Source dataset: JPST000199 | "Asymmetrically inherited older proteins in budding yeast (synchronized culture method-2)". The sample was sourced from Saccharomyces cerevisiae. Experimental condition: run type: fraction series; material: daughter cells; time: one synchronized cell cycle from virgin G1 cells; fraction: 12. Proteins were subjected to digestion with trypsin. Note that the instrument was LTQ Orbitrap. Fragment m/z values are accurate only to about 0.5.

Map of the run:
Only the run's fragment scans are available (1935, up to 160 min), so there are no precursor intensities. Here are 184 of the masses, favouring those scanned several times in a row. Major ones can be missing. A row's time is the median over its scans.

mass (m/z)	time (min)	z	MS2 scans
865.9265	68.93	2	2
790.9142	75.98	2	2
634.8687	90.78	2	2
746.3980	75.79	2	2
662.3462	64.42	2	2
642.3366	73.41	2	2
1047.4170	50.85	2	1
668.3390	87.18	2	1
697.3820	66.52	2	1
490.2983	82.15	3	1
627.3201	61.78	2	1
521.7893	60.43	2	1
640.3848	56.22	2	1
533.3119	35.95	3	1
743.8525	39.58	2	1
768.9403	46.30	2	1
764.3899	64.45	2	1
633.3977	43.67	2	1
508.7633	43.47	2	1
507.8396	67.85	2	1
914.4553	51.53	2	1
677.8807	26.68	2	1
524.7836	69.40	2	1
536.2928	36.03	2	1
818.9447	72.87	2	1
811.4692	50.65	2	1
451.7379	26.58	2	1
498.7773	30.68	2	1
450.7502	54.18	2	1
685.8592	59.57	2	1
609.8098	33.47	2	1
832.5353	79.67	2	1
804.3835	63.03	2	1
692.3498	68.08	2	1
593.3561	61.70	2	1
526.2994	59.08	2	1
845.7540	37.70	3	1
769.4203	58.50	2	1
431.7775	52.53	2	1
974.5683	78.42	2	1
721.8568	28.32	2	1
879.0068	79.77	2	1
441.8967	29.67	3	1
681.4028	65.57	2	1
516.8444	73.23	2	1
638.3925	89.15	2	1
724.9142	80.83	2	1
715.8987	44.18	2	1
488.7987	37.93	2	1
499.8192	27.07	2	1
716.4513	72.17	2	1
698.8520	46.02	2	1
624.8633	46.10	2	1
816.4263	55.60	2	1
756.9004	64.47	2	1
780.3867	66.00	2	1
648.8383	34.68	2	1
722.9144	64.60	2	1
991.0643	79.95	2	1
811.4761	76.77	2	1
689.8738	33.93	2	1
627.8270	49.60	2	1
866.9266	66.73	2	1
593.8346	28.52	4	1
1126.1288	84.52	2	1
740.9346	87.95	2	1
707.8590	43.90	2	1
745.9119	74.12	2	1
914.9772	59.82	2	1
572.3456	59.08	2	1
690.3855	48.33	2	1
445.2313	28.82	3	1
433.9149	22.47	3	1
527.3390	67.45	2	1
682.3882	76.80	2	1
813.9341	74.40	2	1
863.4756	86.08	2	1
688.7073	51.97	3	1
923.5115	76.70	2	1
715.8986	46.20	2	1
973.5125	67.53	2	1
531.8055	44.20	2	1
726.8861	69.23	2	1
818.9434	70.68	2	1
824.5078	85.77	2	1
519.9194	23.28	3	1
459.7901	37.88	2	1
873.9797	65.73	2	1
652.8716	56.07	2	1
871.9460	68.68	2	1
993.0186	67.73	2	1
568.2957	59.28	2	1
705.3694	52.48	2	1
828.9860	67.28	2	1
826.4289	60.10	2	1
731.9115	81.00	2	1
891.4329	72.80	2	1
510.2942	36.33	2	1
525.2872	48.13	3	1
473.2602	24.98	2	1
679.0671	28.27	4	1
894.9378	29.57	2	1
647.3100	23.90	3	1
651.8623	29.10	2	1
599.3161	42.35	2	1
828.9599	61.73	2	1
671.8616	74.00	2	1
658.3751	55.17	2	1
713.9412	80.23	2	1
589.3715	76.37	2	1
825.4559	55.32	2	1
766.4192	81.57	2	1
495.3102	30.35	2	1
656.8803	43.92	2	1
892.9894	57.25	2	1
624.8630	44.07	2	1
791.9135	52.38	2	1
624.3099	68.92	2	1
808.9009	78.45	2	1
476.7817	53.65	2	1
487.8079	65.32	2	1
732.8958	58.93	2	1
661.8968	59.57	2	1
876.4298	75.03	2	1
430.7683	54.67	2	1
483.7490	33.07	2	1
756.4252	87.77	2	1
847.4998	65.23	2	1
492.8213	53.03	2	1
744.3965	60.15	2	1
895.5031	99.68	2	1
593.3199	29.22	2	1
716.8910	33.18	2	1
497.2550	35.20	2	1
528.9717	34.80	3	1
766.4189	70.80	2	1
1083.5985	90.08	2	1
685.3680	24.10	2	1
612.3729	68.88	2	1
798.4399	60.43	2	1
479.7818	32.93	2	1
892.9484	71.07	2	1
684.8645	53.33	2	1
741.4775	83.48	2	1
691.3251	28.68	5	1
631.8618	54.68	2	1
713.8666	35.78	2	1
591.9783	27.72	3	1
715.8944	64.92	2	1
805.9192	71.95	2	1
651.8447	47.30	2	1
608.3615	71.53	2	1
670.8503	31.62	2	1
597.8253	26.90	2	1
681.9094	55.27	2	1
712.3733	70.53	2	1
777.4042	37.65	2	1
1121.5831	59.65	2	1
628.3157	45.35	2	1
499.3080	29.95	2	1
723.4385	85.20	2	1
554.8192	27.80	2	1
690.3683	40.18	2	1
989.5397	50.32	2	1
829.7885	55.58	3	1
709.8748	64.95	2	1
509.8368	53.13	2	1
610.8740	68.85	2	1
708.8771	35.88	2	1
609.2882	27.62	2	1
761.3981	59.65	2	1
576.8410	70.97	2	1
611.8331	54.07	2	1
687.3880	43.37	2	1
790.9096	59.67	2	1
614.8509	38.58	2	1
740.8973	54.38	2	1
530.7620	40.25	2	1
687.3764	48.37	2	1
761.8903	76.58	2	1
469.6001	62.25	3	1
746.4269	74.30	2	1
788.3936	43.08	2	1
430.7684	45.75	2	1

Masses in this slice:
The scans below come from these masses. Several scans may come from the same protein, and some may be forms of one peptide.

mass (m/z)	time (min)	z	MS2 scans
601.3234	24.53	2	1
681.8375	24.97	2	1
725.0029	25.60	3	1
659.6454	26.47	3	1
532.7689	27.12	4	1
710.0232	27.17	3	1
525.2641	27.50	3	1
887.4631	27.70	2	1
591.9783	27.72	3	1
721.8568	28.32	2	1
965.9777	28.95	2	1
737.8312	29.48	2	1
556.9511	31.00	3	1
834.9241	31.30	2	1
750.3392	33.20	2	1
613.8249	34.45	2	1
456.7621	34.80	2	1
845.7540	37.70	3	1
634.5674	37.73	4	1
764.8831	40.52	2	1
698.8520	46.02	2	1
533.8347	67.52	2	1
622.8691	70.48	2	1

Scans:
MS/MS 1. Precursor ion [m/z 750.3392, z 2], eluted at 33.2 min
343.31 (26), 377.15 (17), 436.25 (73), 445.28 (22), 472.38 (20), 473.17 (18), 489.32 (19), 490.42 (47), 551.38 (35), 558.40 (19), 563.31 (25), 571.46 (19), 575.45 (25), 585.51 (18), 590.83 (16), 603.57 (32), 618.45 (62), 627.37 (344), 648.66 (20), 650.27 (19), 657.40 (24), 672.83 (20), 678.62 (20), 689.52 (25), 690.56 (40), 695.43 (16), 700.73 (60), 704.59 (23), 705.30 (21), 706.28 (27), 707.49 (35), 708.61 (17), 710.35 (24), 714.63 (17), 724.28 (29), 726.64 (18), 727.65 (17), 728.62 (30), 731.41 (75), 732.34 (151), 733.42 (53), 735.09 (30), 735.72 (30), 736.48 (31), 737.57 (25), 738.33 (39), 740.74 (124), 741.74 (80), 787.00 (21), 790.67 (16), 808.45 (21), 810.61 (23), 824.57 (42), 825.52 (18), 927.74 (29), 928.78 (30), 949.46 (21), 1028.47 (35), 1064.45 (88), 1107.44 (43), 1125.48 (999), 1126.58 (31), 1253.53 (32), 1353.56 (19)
Suggested sequence: VFKPSMC(cam)VDC(cam)EK, probability 99%
From: Uncharacterized protein YDL144C (YDL144C, Q07589)
Labelled peaks:
m/z 436.25: y3
m/z 472.38: b4
m/z 551.38: y4
m/z 563.31: y9++
m/z 627.37: y10++
m/z 690.56: b6
m/z 949.46: b8
m/z 1028.47: y8
m/z 1064.45: b9
m/z 1107.44: y9-H2O
m/z 1125.48: y9
m/z 1126.58: y9 M+1
m/z 1253.53: y10

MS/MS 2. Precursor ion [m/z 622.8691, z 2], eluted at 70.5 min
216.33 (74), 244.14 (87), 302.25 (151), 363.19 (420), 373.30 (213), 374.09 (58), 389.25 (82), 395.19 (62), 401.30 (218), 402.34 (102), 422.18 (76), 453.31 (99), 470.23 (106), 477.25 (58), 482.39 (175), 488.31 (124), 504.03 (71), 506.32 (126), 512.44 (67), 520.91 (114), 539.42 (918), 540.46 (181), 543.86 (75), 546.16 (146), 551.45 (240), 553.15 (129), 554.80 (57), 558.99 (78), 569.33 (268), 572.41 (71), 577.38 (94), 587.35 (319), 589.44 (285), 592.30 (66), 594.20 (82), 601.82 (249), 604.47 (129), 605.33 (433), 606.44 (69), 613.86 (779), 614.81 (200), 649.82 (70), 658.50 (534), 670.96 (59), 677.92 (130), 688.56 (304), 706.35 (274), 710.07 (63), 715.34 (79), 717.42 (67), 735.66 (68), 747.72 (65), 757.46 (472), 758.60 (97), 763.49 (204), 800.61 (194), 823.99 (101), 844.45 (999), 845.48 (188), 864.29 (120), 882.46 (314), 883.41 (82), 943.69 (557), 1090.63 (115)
Suggested sequence: none found

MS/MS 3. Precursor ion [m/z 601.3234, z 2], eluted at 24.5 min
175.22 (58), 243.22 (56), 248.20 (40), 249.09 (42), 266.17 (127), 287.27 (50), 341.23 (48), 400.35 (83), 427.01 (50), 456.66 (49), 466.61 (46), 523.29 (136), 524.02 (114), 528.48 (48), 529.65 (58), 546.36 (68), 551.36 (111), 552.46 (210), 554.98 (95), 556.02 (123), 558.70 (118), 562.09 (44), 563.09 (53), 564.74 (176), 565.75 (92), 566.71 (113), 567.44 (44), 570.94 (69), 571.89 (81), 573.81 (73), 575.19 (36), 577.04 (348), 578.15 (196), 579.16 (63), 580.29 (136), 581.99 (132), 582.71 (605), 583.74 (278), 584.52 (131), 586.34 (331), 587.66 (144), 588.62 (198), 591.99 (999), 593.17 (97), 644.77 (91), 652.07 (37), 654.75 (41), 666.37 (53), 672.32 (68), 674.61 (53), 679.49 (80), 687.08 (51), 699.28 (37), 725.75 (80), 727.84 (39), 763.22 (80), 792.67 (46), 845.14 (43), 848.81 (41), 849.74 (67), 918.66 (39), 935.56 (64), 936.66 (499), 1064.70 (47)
Suggested sequence: HQSGIGQEALR(+6), probability 99%
From: Bud site selection protein RAX1 (RAX1, Q08760)
Labelled peaks:
m/z 248.20: b2-H2O
m/z 249.09: b2-NH3
m/z 266.17: b2
m/z 523.29: b5
m/z 524.02: y10-H2O++
m/z 580.29: b6
m/z 591.99: precursor-H2O++
m/z 679.49: y6
m/z 792.67: y7
m/z 918.66: y9-H2O
m/z 936.66: y9
m/z 1064.70: y10

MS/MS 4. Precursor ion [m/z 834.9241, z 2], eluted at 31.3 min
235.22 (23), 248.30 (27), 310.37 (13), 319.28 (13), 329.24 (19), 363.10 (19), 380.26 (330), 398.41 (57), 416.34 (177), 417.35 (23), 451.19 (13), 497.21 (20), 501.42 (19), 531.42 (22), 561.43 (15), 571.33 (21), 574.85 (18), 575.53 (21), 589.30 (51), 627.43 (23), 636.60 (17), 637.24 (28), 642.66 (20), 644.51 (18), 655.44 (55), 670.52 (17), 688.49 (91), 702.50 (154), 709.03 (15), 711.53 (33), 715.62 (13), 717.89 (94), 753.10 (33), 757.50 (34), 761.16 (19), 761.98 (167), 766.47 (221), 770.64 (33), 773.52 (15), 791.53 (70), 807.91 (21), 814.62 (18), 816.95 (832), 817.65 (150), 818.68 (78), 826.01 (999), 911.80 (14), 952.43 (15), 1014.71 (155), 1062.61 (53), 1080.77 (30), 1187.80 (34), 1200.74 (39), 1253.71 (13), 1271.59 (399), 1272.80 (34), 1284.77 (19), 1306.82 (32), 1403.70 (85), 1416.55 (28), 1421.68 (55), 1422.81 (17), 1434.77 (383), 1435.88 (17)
Suggested sequence: HPYAWPVTKPEDTK, probability 99%
From: Glucose-6-phosphate 1-dehydrogenase (ZWF1, P11412)
Labelled peaks:
m/z 235.22: b2
m/z 248.30: y2
m/z 380.26: b3-H2O
m/z 398.41: b3
m/z 571.33: y5-H2O
m/z 589.30: y5
m/z 627.43: a5
m/z 637.24: b5-H2O
m/z 655.44: b5
m/z 702.50: b12-H2O++
m/z 711.53: b12++
m/z 717.89: y12++
m/z 757.50: y13-H2O++
m/z 761.98: b13++
m/z 766.47: y13++
m/z 826.01: precursor-H2O++
m/z 1014.71: y9
m/z 1062.61: b9-H2O
m/z 1080.77: b9
m/z 1200.74: y10
m/z 1271.59: y11
m/z 1306.82: b11
m/z 1403.70: b12-H2O
m/z 1421.68: b12
m/z 1422.81: b12 M+1
m/z 1434.77: y12
m/z 1435.88: y12 M+1

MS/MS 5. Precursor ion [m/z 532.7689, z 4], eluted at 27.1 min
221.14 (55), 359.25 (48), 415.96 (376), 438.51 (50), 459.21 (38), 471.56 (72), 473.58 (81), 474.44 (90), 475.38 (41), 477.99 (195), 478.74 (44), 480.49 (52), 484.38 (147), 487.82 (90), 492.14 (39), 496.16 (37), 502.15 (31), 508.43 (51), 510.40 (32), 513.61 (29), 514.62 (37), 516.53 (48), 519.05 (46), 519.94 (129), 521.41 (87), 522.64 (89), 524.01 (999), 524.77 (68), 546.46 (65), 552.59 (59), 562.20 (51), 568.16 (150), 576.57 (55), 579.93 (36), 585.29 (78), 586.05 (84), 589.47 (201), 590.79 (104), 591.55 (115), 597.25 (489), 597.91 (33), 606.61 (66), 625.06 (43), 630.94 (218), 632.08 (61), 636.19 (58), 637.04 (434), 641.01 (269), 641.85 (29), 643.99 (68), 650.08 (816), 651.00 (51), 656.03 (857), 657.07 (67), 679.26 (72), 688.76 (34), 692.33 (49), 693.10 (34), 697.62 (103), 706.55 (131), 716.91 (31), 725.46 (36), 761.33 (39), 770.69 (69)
Suggested sequence: TETKEQNEPKPVTGGEEVR, probability 75%
From: Uncharacterized protein YIL161W (YIL161W, P40449), if the peptide is right
Labelled peaks:
m/z 589.47: y5 or b5
m/z 706.55: y13++

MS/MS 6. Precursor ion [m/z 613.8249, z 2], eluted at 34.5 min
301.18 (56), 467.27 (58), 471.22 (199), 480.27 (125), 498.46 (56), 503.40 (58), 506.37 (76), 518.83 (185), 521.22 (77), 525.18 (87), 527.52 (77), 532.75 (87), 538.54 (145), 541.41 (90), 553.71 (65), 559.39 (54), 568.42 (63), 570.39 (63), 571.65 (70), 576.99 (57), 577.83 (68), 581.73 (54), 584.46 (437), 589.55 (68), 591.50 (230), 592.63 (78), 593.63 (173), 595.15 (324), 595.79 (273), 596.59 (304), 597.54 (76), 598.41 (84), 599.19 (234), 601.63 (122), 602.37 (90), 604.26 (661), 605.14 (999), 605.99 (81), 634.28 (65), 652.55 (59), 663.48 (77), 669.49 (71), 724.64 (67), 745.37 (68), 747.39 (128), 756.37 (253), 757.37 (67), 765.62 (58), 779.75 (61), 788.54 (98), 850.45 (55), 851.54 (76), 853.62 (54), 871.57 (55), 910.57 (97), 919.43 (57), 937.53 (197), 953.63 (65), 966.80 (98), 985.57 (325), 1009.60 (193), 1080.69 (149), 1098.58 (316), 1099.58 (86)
Suggested sequence: KINDFEYVAK, probability 99%
From: Trafficking protein particle complex II-specific subunit 120 (TRS120, Q04183)
Labelled peaks:
m/z 471.22: b4
m/z 480.27: y4
m/z 605.14: precursor-H2O++
m/z 747.39: b6
m/z 756.37: y6
m/z 757.37: y6 M+1
m/z 871.57: y7
m/z 910.57: b7
m/z 985.57: y8
m/z 1009.60: b8
m/z 1080.69: b9
m/z 1098.58: y9
m/z 1099.58: y9 M+1

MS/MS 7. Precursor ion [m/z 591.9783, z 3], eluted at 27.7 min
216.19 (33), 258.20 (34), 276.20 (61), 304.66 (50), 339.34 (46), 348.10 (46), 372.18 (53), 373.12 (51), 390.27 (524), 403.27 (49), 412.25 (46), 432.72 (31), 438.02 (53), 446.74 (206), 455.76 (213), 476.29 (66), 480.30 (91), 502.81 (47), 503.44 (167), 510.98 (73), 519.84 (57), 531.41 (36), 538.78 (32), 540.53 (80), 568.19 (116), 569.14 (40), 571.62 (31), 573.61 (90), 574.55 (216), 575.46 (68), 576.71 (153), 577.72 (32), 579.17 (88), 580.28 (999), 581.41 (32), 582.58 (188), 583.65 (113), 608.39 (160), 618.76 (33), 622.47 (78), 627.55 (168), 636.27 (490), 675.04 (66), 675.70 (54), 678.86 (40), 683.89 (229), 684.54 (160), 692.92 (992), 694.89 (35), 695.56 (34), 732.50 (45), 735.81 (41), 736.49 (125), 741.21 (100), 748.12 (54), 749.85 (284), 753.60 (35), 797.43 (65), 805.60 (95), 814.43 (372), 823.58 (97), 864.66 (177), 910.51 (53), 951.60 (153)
Suggested sequence: HISAAQSQSQNLINEK(+6), probability 90%
From: Beta-glucan synthesis-associated protein SKN1 (SKN1, P33336)
Labelled peaks:
m/z 412.25: b8++
m/z 446.74: b9-H2O++
m/z 455.76: b9++
m/z 476.29: y8++
m/z 480.30: b5
m/z 519.84: b10++
m/z 540.53: y9++
m/z 576.71: b11++
m/z 608.39: b6
m/z 622.47: y5
m/z 695.56: b7
m/z 736.49: y6
m/z 823.58: b8
m/z 864.66: y7
m/z 910.51: b9
m/z 951.60: y8

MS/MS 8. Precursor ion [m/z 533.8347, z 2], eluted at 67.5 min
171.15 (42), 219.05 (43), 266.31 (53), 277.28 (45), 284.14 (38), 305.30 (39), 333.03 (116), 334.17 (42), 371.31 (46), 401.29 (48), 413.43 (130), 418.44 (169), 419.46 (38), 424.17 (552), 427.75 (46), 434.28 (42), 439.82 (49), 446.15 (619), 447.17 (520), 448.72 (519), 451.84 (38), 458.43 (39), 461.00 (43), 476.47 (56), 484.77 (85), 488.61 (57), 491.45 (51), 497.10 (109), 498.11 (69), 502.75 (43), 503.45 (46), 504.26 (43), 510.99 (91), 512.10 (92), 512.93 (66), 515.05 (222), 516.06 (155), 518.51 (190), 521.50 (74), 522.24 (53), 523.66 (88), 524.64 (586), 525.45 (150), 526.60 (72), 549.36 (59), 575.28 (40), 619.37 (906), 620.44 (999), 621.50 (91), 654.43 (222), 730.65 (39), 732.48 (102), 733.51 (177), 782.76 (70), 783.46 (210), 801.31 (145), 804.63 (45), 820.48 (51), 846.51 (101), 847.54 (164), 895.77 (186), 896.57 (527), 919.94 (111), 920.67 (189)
Suggested sequence: AVIEQIFLK(+6), probability 99%
From: Eukaryotic initiation factor 4F subunit p150 (TIF4631, P39935)
Labelled peaks:
m/z 171.15: b2
m/z 284.14: b3
m/z 413.43: y3
m/z 448.72: y7++
m/z 524.64: precursor-H2O++
m/z 654.43: y5 or b6
m/z 783.46: y6 or b7-H2O
m/z 896.57: y7

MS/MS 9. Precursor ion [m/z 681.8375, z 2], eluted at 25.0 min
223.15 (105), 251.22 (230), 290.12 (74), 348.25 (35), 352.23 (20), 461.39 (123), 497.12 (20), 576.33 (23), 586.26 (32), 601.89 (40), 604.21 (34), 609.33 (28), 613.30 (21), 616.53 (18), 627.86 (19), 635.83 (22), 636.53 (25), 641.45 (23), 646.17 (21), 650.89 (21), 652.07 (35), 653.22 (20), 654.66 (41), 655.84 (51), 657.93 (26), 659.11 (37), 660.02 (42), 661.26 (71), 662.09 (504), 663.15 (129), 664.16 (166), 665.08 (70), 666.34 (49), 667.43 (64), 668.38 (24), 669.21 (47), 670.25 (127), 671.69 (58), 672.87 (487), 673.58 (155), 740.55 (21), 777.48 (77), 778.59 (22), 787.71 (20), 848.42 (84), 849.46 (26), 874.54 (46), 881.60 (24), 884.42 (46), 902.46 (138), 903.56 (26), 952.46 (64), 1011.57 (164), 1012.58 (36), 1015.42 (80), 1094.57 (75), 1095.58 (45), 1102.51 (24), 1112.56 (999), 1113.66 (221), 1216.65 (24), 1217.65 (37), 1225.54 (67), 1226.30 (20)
Suggested sequence: HITYANSDISNK, probability 99%
From: Spindle pole body component 110 (SPC110, P32380)
Labelled peaks:
m/z 223.15: a2
m/z 251.22: b2
m/z 348.25: y3
m/z 352.23: b3
m/z 461.39: y4
m/z 576.33: y5
m/z 586.26: b5
m/z 672.87: precursor-H2O++
m/z 777.48: y7
m/z 778.59: y7 M+1
m/z 848.42: y8
m/z 849.46: y8 M+1
m/z 884.42: b8-H2O
m/z 902.46: b8
m/z 903.56: b8 M+1
m/z 1011.57: y9
m/z 1012.58: y9 M+1
m/z 1015.42: b9
m/z 1094.57: y10-H2O
m/z 1102.51: b10
m/z 1112.56: y10
m/z 1113.66: y10 M+1
m/z 1216.65: b11
m/z 1225.54: y11

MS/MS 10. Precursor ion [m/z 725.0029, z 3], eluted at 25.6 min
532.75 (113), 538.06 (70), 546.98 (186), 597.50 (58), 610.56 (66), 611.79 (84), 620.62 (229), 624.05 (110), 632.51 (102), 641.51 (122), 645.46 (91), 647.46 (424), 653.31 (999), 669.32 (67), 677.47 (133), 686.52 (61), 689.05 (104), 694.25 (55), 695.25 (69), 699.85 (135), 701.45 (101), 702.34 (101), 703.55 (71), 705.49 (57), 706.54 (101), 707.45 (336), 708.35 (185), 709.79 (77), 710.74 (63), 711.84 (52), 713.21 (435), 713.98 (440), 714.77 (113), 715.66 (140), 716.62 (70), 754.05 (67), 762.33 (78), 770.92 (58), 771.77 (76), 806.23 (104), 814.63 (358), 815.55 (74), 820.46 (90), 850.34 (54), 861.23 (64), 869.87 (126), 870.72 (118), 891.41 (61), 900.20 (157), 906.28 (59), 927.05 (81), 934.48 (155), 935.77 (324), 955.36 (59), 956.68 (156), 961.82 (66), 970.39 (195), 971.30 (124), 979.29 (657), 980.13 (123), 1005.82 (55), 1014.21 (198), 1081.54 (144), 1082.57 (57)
Suggested sequence: SESNQSNHAHFNSTTGVIDK, probability 99%
From: DNA mismatch repair protein PMS1 (PMS1, P14242)
Labelled peaks:
m/z 546.98: b10++
m/z 620.62: b11++
m/z 632.51: y6
m/z 645.46: y12++
m/z 653.31: y18+++
m/z 677.47: b12++
m/z 713.98: y13++
m/z 770.92: y14++
m/z 814.63: y15++
m/z 820.46: y8
m/z 850.34: b16++
m/z 900.20: b17++
m/z 934.48: y9
m/z 935.77: y17++
m/z 955.36: b9
m/z 956.68: b18++
m/z 979.29: y18++
m/z 1014.21: b19++
m/z 1081.54: y10
m/z 1082.57: y10 M+1

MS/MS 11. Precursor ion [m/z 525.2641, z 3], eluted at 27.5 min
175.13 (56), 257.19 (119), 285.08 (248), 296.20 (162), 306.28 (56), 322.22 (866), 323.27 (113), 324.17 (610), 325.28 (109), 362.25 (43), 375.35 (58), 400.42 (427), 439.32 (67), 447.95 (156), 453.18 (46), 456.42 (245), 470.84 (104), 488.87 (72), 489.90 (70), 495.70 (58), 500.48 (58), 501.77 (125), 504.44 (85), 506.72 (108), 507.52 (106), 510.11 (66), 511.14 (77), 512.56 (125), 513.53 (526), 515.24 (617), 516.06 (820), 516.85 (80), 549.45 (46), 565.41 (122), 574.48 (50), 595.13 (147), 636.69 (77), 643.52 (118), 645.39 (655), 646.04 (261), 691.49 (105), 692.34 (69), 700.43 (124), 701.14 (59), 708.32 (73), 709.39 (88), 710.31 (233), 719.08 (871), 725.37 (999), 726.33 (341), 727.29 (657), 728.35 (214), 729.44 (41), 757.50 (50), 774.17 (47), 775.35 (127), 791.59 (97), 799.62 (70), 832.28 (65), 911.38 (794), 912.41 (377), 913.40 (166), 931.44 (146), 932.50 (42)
Suggested sequence: HFTYPEGVKPQDR, probability 99%
From: Transcription factor STP2 (STP2, P38704)
Labelled peaks:
m/z 175.13: y1
m/z 257.19: a2
m/z 285.08: b2
m/z 322.22: y5++
m/z 400.42: y7++
m/z 504.44: y9-H2O++
m/z 513.53: y9++
m/z 515.24: y4
m/z 595.13: y10++
m/z 645.39: y11++
m/z 691.49: b12-H2O++
m/z 700.43: b12++
m/z 719.08: y12++
m/z 775.35: b6
m/z 832.28: b7
m/z 931.44: b8
m/z 932.50: b8 M+1

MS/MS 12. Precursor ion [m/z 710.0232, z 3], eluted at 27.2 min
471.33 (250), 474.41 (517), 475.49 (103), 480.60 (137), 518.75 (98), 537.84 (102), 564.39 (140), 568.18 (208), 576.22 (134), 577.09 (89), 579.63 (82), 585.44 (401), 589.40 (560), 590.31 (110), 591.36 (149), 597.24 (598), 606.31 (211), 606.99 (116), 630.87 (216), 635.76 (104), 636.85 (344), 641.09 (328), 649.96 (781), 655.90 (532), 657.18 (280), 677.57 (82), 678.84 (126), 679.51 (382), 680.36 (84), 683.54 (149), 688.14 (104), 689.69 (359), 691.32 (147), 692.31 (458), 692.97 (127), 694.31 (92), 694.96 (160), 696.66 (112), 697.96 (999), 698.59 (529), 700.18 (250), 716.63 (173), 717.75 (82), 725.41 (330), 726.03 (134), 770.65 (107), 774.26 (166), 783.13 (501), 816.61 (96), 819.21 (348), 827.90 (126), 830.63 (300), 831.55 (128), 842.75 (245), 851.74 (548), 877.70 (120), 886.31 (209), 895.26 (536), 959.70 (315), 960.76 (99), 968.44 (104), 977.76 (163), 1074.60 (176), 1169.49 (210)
Suggested sequence: TETKEQNEPKPVTGGEEVR, probability 85%
From: Uncharacterized protein YIL161W (YIL161W, P40449)
Labelled peaks:
m/z 589.40: y5 or b5
m/z 691.32: b12++
m/z 770.65: y14++ or b14++
m/z 977.76: b18++

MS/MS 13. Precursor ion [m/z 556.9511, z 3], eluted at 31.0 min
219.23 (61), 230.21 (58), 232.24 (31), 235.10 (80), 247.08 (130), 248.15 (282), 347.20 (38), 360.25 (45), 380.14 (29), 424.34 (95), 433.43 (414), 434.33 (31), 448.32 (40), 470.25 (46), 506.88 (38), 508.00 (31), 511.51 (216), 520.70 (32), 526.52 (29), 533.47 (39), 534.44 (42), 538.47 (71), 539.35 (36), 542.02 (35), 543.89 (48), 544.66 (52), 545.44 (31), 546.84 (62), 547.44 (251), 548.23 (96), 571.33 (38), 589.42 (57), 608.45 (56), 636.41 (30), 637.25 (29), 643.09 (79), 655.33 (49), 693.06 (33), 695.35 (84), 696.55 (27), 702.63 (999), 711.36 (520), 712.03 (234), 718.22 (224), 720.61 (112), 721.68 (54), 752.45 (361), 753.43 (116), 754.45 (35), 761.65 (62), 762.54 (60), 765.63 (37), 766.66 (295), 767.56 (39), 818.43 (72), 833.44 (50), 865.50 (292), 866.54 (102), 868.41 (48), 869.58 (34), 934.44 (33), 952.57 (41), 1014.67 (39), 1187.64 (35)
Same neutral mass as scan 4, at another charge and at about the same time. Shared peaks include that scan's b2, b5, b12++, y2, y9, y12++ and y13++.
Suggested sequence: HPYAWPVTKPEDTK, probability 99%
From: Glucose-6-phosphate 1-dehydrogenase (ZWF1, P11412)
Labelled peaks:
m/z 230.21: y2-H2O
m/z 235.10: b2
m/z 247.08: y4++
m/z 248.15: y2
m/z 380.14: b3-H2O
m/z 511.51: y13+++
m/z 571.33: y5-H2O
m/z 636.41: y11++
m/z 655.33: b5
m/z 702.63: b12-H2O++
m/z 711.36: b12++
m/z 718.22: y12++
m/z 752.45: b6
m/z 753.43: b6 M+1
m/z 766.66: y13++
m/z 818.43: y7
m/z 833.44: b7-H2O
m/z 934.44: b8-H2O
m/z 952.57: b8
m/z 1014.67: y9

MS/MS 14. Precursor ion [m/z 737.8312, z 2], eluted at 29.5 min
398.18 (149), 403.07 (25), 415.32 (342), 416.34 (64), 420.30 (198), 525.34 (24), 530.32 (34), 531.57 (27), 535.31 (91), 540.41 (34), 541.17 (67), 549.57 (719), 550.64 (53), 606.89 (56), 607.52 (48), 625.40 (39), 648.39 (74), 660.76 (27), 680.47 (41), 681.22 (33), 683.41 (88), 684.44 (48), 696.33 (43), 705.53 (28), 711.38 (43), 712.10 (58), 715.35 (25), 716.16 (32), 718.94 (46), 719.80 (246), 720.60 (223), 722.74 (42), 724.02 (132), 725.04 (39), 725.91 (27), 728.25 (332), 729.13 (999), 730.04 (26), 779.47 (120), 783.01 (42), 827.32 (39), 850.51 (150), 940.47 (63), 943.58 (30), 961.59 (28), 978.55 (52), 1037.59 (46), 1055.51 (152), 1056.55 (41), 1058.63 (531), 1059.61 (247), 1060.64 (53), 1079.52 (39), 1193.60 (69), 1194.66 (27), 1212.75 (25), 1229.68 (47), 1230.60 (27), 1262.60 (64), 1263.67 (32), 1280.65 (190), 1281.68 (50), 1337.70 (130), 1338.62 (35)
Suggested sequence: HGSNTQAMIDNMR, probability 99%
From: Protoporphyrinogen oxidase (HEM14, P40012)
Labelled peaks:
m/z 420.30: y3
m/z 535.31: y4
m/z 540.41: y9++
m/z 625.40: b6
m/z 648.39: y5
m/z 696.33: b7
m/z 729.13: precursor-H2O++
m/z 779.47: y6
m/z 827.32: b8
m/z 850.51: y7
m/z 940.47: b9
m/z 961.59: y8-NH3
m/z 978.55: y8
m/z 1037.59: b10-H2O
m/z 1055.51: b10
m/z 1056.55: b10 M+1
m/z 1079.52: y9
m/z 1193.60: y10
m/z 1194.66: y10 M+1
m/z 1262.60: y11-H2O
m/z 1280.65: y11
m/z 1281.68: y11 M+1
m/z 1337.70: y12
m/z 1338.62: y12 M+1

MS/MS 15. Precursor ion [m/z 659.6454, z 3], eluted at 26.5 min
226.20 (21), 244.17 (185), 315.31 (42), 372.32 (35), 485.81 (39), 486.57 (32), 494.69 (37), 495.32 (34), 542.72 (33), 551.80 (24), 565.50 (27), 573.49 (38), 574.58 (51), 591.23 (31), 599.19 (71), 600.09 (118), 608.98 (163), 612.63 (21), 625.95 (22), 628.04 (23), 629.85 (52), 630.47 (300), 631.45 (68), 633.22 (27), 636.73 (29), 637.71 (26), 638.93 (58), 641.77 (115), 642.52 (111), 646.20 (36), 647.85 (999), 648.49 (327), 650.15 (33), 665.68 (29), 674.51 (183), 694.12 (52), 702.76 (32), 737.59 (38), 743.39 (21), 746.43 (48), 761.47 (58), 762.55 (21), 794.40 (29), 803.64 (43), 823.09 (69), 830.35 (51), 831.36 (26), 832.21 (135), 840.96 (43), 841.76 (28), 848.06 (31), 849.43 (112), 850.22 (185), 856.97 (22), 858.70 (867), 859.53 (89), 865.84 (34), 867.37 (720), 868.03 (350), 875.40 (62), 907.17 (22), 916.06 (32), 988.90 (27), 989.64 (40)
Suggested sequence: no confident match

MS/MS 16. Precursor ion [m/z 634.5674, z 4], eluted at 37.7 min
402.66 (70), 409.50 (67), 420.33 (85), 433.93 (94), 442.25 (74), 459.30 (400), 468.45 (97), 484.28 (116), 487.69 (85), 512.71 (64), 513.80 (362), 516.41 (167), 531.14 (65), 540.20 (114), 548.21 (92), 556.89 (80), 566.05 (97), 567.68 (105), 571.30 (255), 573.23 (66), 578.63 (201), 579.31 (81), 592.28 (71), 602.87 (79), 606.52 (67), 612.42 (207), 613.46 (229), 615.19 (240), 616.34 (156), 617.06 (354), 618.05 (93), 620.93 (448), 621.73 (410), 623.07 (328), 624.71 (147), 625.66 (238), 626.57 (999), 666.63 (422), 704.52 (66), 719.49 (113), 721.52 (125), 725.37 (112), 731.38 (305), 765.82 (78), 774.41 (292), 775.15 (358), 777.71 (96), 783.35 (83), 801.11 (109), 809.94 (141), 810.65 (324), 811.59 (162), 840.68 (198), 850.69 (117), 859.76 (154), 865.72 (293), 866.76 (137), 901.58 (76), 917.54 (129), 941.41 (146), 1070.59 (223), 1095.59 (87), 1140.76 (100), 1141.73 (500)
Suggested sequence: TSSSAEGVVVASESPVIAPHGSSHSR, probability 99%
From: Phosphate system positive regulatory protein PHO4 (PHO4, P07270)
Labelled peaks:
m/z 573.23: y5
m/z 592.28: a7
m/z 602.87: b13++
m/z 606.52: y18+++
m/z 623.07: y12++
m/z 666.63: y13++
m/z 725.37: y22+++
m/z 774.41: y15++
m/z 783.35: y24+++
m/z 801.11: b17++ or y16-H2O++
m/z 809.94: y16++
m/z 859.76: y17++
m/z 917.54: b10

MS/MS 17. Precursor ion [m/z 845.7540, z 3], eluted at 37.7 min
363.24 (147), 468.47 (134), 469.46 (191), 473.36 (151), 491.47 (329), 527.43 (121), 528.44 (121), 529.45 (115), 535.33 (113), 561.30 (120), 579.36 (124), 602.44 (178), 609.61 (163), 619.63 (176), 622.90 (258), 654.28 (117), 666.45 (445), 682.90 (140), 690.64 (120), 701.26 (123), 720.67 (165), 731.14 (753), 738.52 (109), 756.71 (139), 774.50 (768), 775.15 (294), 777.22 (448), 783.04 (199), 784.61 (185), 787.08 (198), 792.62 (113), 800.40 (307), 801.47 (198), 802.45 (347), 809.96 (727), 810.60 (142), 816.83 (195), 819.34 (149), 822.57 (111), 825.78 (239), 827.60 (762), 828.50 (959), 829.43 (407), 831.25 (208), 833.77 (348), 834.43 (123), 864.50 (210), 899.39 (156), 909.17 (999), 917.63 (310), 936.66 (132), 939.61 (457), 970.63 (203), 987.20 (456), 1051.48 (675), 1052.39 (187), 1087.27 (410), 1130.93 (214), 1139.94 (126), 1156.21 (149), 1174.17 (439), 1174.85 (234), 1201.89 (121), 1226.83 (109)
The same neutral mass as scan 16, at another charge and at about the same time. Recurring here: that scan's b10, y12++, y13++, y15++ and y16++.
Suggested sequence: TSSSAEGVVVASESPVIAPHGSSHSR, probability 99%
From: Phosphate system positive regulatory protein PHO4 (PHO4, P07270)
Labelled peaks:
m/z 363.24: b4
m/z 622.90: y12++
m/z 666.45: y13++
m/z 701.26: b8-H2O
m/z 731.14: y14++
m/z 774.50: y15++
m/z 809.96: y16++
m/z 827.60: b18-H2O++
m/z 864.50: y8
m/z 899.39: b10-H2O
m/z 909.17: y18++
m/z 917.63: b10
m/z 987.20: y20++
m/z 1051.48: y21++
m/z 1087.27: y22++
m/z 1130.93: y23++
m/z 1174.17: y24++

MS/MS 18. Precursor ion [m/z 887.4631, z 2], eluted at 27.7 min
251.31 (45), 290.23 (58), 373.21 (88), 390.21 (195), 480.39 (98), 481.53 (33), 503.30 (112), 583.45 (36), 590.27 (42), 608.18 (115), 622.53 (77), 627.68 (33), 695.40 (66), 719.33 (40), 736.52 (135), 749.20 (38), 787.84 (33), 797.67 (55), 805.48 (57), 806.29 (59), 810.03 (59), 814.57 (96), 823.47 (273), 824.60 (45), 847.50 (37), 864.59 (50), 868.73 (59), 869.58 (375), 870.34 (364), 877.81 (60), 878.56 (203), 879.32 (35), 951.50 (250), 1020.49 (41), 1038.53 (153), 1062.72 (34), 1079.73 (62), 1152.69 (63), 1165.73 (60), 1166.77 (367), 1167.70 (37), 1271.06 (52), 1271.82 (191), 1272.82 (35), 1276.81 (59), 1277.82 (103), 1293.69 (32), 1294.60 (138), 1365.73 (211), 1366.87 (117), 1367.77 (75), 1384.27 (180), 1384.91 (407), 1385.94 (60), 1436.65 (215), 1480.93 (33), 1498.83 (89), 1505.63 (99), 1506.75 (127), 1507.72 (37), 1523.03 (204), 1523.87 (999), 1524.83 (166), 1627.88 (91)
Same neutral mass as scan 7, in a different charge state and at about the same time. Shared peaks include scan 7's b5, b6, b7, b8, y5, y6, y7 and y8.
Suggested sequence: HISAAQSQSQNLINEK(+6), probability 99%
From: Beta-glucan synthesis-associated protein SKN1 (SKN1, P33336)
Labelled peaks:
m/z 251.31: b2
m/z 480.39: b5
m/z 481.53: b5 M+1
m/z 590.27: b6-H2O
m/z 608.18: b6
m/z 622.53: y5
m/z 695.40: b7
m/z 736.52: y6
m/z 805.48: b8-H2O
m/z 806.29: b8-NH3
m/z 810.03: y15-H2O++
m/z 823.47: b8
m/z 824.60: b8 M+1
m/z 847.50: y7-NH3
m/z 864.59: y7
m/z 878.56: precursor-H2O++
m/z 951.50: y8
m/z 1020.49: b10-H2O
m/z 1038.53: b10
m/z 1062.72: y9-NH3
m/z 1079.73: y9
m/z 1152.69: b11
m/z 1166.77: y10
m/z 1167.70: y10 M+1
m/z 1276.81: y11-H2O
m/z 1277.82: y11-NH3
m/z 1294.60: y11
m/z 1365.73: y12
m/z 1366.87: y12 M+1
m/z 1436.65: y13
m/z 1506.75: y14-NH3
m/z 1507.72: y14-NH3 M+1
m/z 1523.87: y14
m/z 1524.83: y14 M+1

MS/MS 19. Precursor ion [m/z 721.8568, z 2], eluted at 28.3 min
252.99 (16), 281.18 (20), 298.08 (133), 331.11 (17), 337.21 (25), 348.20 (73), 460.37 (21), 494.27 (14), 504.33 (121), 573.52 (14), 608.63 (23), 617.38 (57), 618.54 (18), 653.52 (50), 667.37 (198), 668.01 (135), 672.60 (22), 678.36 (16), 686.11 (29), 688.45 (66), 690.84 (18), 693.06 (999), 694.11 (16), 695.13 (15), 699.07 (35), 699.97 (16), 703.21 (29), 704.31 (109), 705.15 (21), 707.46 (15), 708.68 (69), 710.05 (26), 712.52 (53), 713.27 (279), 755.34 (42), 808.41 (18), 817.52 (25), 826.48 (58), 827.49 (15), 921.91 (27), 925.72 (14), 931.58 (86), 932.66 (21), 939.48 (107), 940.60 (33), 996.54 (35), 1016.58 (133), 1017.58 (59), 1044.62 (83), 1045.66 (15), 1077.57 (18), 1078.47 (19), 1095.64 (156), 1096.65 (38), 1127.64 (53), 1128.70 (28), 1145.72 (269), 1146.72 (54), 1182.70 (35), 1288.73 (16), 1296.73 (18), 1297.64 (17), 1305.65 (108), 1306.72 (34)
Suggested sequence: HC(cam)TINEAIGVSNK, probability 99%
From: Ribonuclease Z (TRZ1, P36159)
Labelled peaks:
m/z 298.08: b2
m/z 348.20: y3
m/z 494.27: b4-H2O
m/z 504.33: y5
m/z 617.38: y6
m/z 618.54: y6 M+1
m/z 653.52: y12++
m/z 688.45: y7
m/z 755.34: b6
m/z 808.41: b7-H2O
m/z 817.52: y8
m/z 826.48: b7
m/z 827.49: b7 M+1
m/z 931.58: y9
m/z 932.66: y9 M+1
m/z 939.48: b8
m/z 940.60: b8 M+1
m/z 996.54: b9
m/z 1044.62: y10
m/z 1045.66: y10 M+1
m/z 1077.57: b10-H2O
m/z 1095.64: b10
m/z 1096.65: b10 M+1
m/z 1127.64: y11-H2O
m/z 1145.72: y11
m/z 1146.72: y11 M+1
m/z 1182.70: b11
m/z 1305.65: y12
m/z 1306.72: y12 M+1

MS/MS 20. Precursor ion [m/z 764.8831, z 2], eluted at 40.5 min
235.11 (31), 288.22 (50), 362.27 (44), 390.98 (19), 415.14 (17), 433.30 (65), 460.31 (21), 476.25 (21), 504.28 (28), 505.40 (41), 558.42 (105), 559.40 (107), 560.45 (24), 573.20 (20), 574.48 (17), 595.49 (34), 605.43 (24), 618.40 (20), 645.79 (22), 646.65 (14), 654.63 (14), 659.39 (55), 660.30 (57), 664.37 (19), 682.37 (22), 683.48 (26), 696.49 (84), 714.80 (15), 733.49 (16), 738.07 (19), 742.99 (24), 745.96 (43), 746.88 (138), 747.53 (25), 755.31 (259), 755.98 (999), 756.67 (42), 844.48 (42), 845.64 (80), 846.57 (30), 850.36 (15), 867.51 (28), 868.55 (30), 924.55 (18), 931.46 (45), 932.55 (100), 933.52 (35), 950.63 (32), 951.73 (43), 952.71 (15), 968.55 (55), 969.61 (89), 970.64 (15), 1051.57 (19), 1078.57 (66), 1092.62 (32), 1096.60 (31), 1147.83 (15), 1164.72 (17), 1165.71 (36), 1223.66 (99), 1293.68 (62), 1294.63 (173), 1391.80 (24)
Suggested sequence: HPAMFVIQGDAGTGK, probability 99%
From: Uncharacterized protein YPL245W (YPL245W, Q12179)
Labelled peaks:
m/z 235.11: b2
m/z 362.27: y4
m/z 433.30: y5
m/z 605.43: y7
m/z 683.48: b6
m/z 696.49: y14++
m/z 755.98: precursor-H2O++
m/z 924.55: b8
m/z 1078.57: b10-H2O
m/z 1092.62: y11
m/z 1096.60: b10
m/z 1223.66: y12
m/z 1294.63: y13
m/z 1391.80: y14

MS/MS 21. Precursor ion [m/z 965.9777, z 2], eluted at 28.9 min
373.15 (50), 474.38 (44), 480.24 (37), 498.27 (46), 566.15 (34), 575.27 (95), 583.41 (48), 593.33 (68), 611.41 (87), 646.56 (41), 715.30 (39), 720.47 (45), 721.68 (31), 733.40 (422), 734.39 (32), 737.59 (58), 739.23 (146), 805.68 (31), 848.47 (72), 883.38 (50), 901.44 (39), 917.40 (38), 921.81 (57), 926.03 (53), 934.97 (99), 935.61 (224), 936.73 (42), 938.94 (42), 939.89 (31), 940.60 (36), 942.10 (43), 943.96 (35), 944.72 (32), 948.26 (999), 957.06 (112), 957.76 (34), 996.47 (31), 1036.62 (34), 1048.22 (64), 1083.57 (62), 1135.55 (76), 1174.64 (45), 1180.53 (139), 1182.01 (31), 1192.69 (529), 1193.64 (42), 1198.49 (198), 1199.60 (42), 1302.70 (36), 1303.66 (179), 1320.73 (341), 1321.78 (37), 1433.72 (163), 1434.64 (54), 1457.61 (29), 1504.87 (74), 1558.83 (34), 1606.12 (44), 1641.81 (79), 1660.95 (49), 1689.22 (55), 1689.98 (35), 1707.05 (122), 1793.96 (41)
Suggested sequence: HSTTAIQGSISDSATTTPR, probability 99%
From: Protein ECM21 (ECM21, P38167)
Labelled peaks:
m/z 373.15: y3
m/z 474.38: y4
m/z 480.24: b5-H2O
m/z 498.27: b5
m/z 575.27: y5
m/z 583.41: a6
m/z 593.33: b6-H2O
m/z 611.41: b6
m/z 646.56: y6
m/z 715.30: y7-H2O
m/z 733.40: y7
m/z 734.39: y7 M+1
m/z 739.23: b7
m/z 848.47: y8
m/z 883.38: b9
m/z 917.40: y9-H2O
m/z 935.61: y9
m/z 936.73: y9 M+1
m/z 957.06: precursor-H2O++
m/z 996.47: b10
m/z 1083.57: b11
m/z 1135.55: y11
m/z 1174.64: y12-H2O
m/z 1180.53: b12-H2O
m/z 1192.69: y12
m/z 1193.64: y12 M+1
m/z 1198.49: b12
m/z 1199.60: b12 M+1
m/z 1302.70: y13-H2O
m/z 1303.66: y13-NH3
m/z 1320.73: y13
m/z 1321.78: y13 M+1
m/z 1433.72: y14
m/z 1434.64: y14 M+1
m/z 1457.61: b15
m/z 1504.87: y15
m/z 1558.83: b16
m/z 1641.81: b17-H2O
m/z 1707.05: y17
m/z 1793.96: y18

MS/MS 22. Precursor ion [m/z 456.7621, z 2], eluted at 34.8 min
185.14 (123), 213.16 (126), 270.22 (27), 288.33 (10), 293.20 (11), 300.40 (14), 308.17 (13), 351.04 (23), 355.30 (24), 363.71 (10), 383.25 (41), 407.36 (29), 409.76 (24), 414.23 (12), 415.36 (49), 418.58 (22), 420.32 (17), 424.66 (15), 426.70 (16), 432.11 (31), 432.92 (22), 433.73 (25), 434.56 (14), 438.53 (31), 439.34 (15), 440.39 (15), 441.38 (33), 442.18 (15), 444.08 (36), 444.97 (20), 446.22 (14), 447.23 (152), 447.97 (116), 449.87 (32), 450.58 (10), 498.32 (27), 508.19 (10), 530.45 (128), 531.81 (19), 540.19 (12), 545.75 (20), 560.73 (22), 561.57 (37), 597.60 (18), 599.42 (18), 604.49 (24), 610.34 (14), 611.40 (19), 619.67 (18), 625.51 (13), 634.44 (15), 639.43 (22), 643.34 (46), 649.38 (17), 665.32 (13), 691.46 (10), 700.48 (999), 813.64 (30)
Suggested sequence: VLGIDGGPGK, probability 99%
From: Alcohol dehydrogenase 2 (ADH2, P00331)
Labelled peaks:
m/z 185.14: a2
m/z 213.16: b2
m/z 270.22: b3
m/z 355.30: a4
m/z 383.25: b4
m/z 407.36: y9++
m/z 415.36: y5
m/z 447.97: precursor-H2O++
m/z 498.32: b5
m/z 530.45: y6
m/z 643.34: y7
m/z 700.48: y8

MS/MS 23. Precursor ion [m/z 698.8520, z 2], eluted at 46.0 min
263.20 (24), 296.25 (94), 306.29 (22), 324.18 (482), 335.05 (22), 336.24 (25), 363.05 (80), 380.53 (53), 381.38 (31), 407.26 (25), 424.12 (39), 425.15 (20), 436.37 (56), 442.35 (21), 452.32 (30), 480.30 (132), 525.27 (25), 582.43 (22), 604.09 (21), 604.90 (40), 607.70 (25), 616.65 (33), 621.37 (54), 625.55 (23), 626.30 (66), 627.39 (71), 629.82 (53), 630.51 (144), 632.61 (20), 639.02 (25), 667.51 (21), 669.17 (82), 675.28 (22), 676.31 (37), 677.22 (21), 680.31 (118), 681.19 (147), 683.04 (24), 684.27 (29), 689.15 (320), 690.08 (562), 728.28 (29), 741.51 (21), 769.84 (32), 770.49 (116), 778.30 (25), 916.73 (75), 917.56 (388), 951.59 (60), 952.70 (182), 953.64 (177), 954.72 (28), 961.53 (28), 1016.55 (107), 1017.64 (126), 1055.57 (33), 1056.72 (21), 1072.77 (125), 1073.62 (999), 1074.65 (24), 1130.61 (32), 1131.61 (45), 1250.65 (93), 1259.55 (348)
Suggested sequence: no peptide assigned

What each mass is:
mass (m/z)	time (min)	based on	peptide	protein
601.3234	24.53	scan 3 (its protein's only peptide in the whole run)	HQSGIGQEALR(+6)	RAX1 (rests on one peptide)
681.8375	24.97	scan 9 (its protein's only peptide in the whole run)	HITYANSDISNK	SPC110 (rests on one peptide)
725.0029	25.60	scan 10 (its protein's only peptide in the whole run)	SESNQSNHAHFNSTTGVIDK	PMS1 (rests on one peptide)
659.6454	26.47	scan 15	unlabelled	-
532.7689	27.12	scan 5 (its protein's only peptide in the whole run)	TETKEQNEPKPVTGGEEVR (uncertain)	YIL161W, if the peptide is right (rests on one peptide)
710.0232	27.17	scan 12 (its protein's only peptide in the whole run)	TETKEQNEPKPVTGGEEVR	YIL161W (rests on one peptide)
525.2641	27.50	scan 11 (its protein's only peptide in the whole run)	HFTYPEGVKPQDR	STP2 (rests on one peptide)
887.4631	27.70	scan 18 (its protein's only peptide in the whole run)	HISAAQSQSQNLINEK(+6)	SKN1 (rests on one peptide)
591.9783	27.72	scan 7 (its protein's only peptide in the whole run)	HISAAQSQSQNLINEK(+6)	SKN1 (rests on one peptide)
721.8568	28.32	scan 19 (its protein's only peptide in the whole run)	HC(cam)TINEAIGVSNK	TRZ1 (rests on one peptide)
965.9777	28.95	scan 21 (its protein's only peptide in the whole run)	HSTTAIQGSISDSATTTPR	ECM21 (rests on one peptide)
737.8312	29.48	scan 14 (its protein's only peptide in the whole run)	HGSNTQAMIDNMR	HEM14 (rests on one peptide)
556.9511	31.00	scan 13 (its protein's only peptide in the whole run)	HPYAWPVTKPEDTK	ZWF1 (rests on one peptide)
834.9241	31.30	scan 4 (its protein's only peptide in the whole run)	HPYAWPVTKPEDTK	ZWF1 (rests on one peptide)
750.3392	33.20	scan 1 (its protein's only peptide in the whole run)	VFKPSMC(cam)VDC(cam)EK	YDL144C (rests on one peptide)
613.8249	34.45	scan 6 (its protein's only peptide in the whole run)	KINDFEYVAK	TRS120 (rests on one peptide)
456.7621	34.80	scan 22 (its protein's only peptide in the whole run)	VLGIDGGPGK	ADH2 (rests on one peptide)
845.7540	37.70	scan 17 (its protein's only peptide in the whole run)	TSSSAEGVVVASESPVIAPHGSSHSR	PHO4 (rests on one peptide)
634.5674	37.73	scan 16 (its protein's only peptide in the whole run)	TSSSAEGVVVASESPVIAPHGSSHSR	PHO4 (rests on one peptide)
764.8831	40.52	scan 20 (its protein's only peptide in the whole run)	HPAMFVIQGDAGTGK	YPL245W (rests on one peptide)
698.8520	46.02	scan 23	unlabelled	-
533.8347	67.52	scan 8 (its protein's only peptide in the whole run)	AVIEQIFLK(+6)	TIF4631 (rests on one peptide)
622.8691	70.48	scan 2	unlabelled	-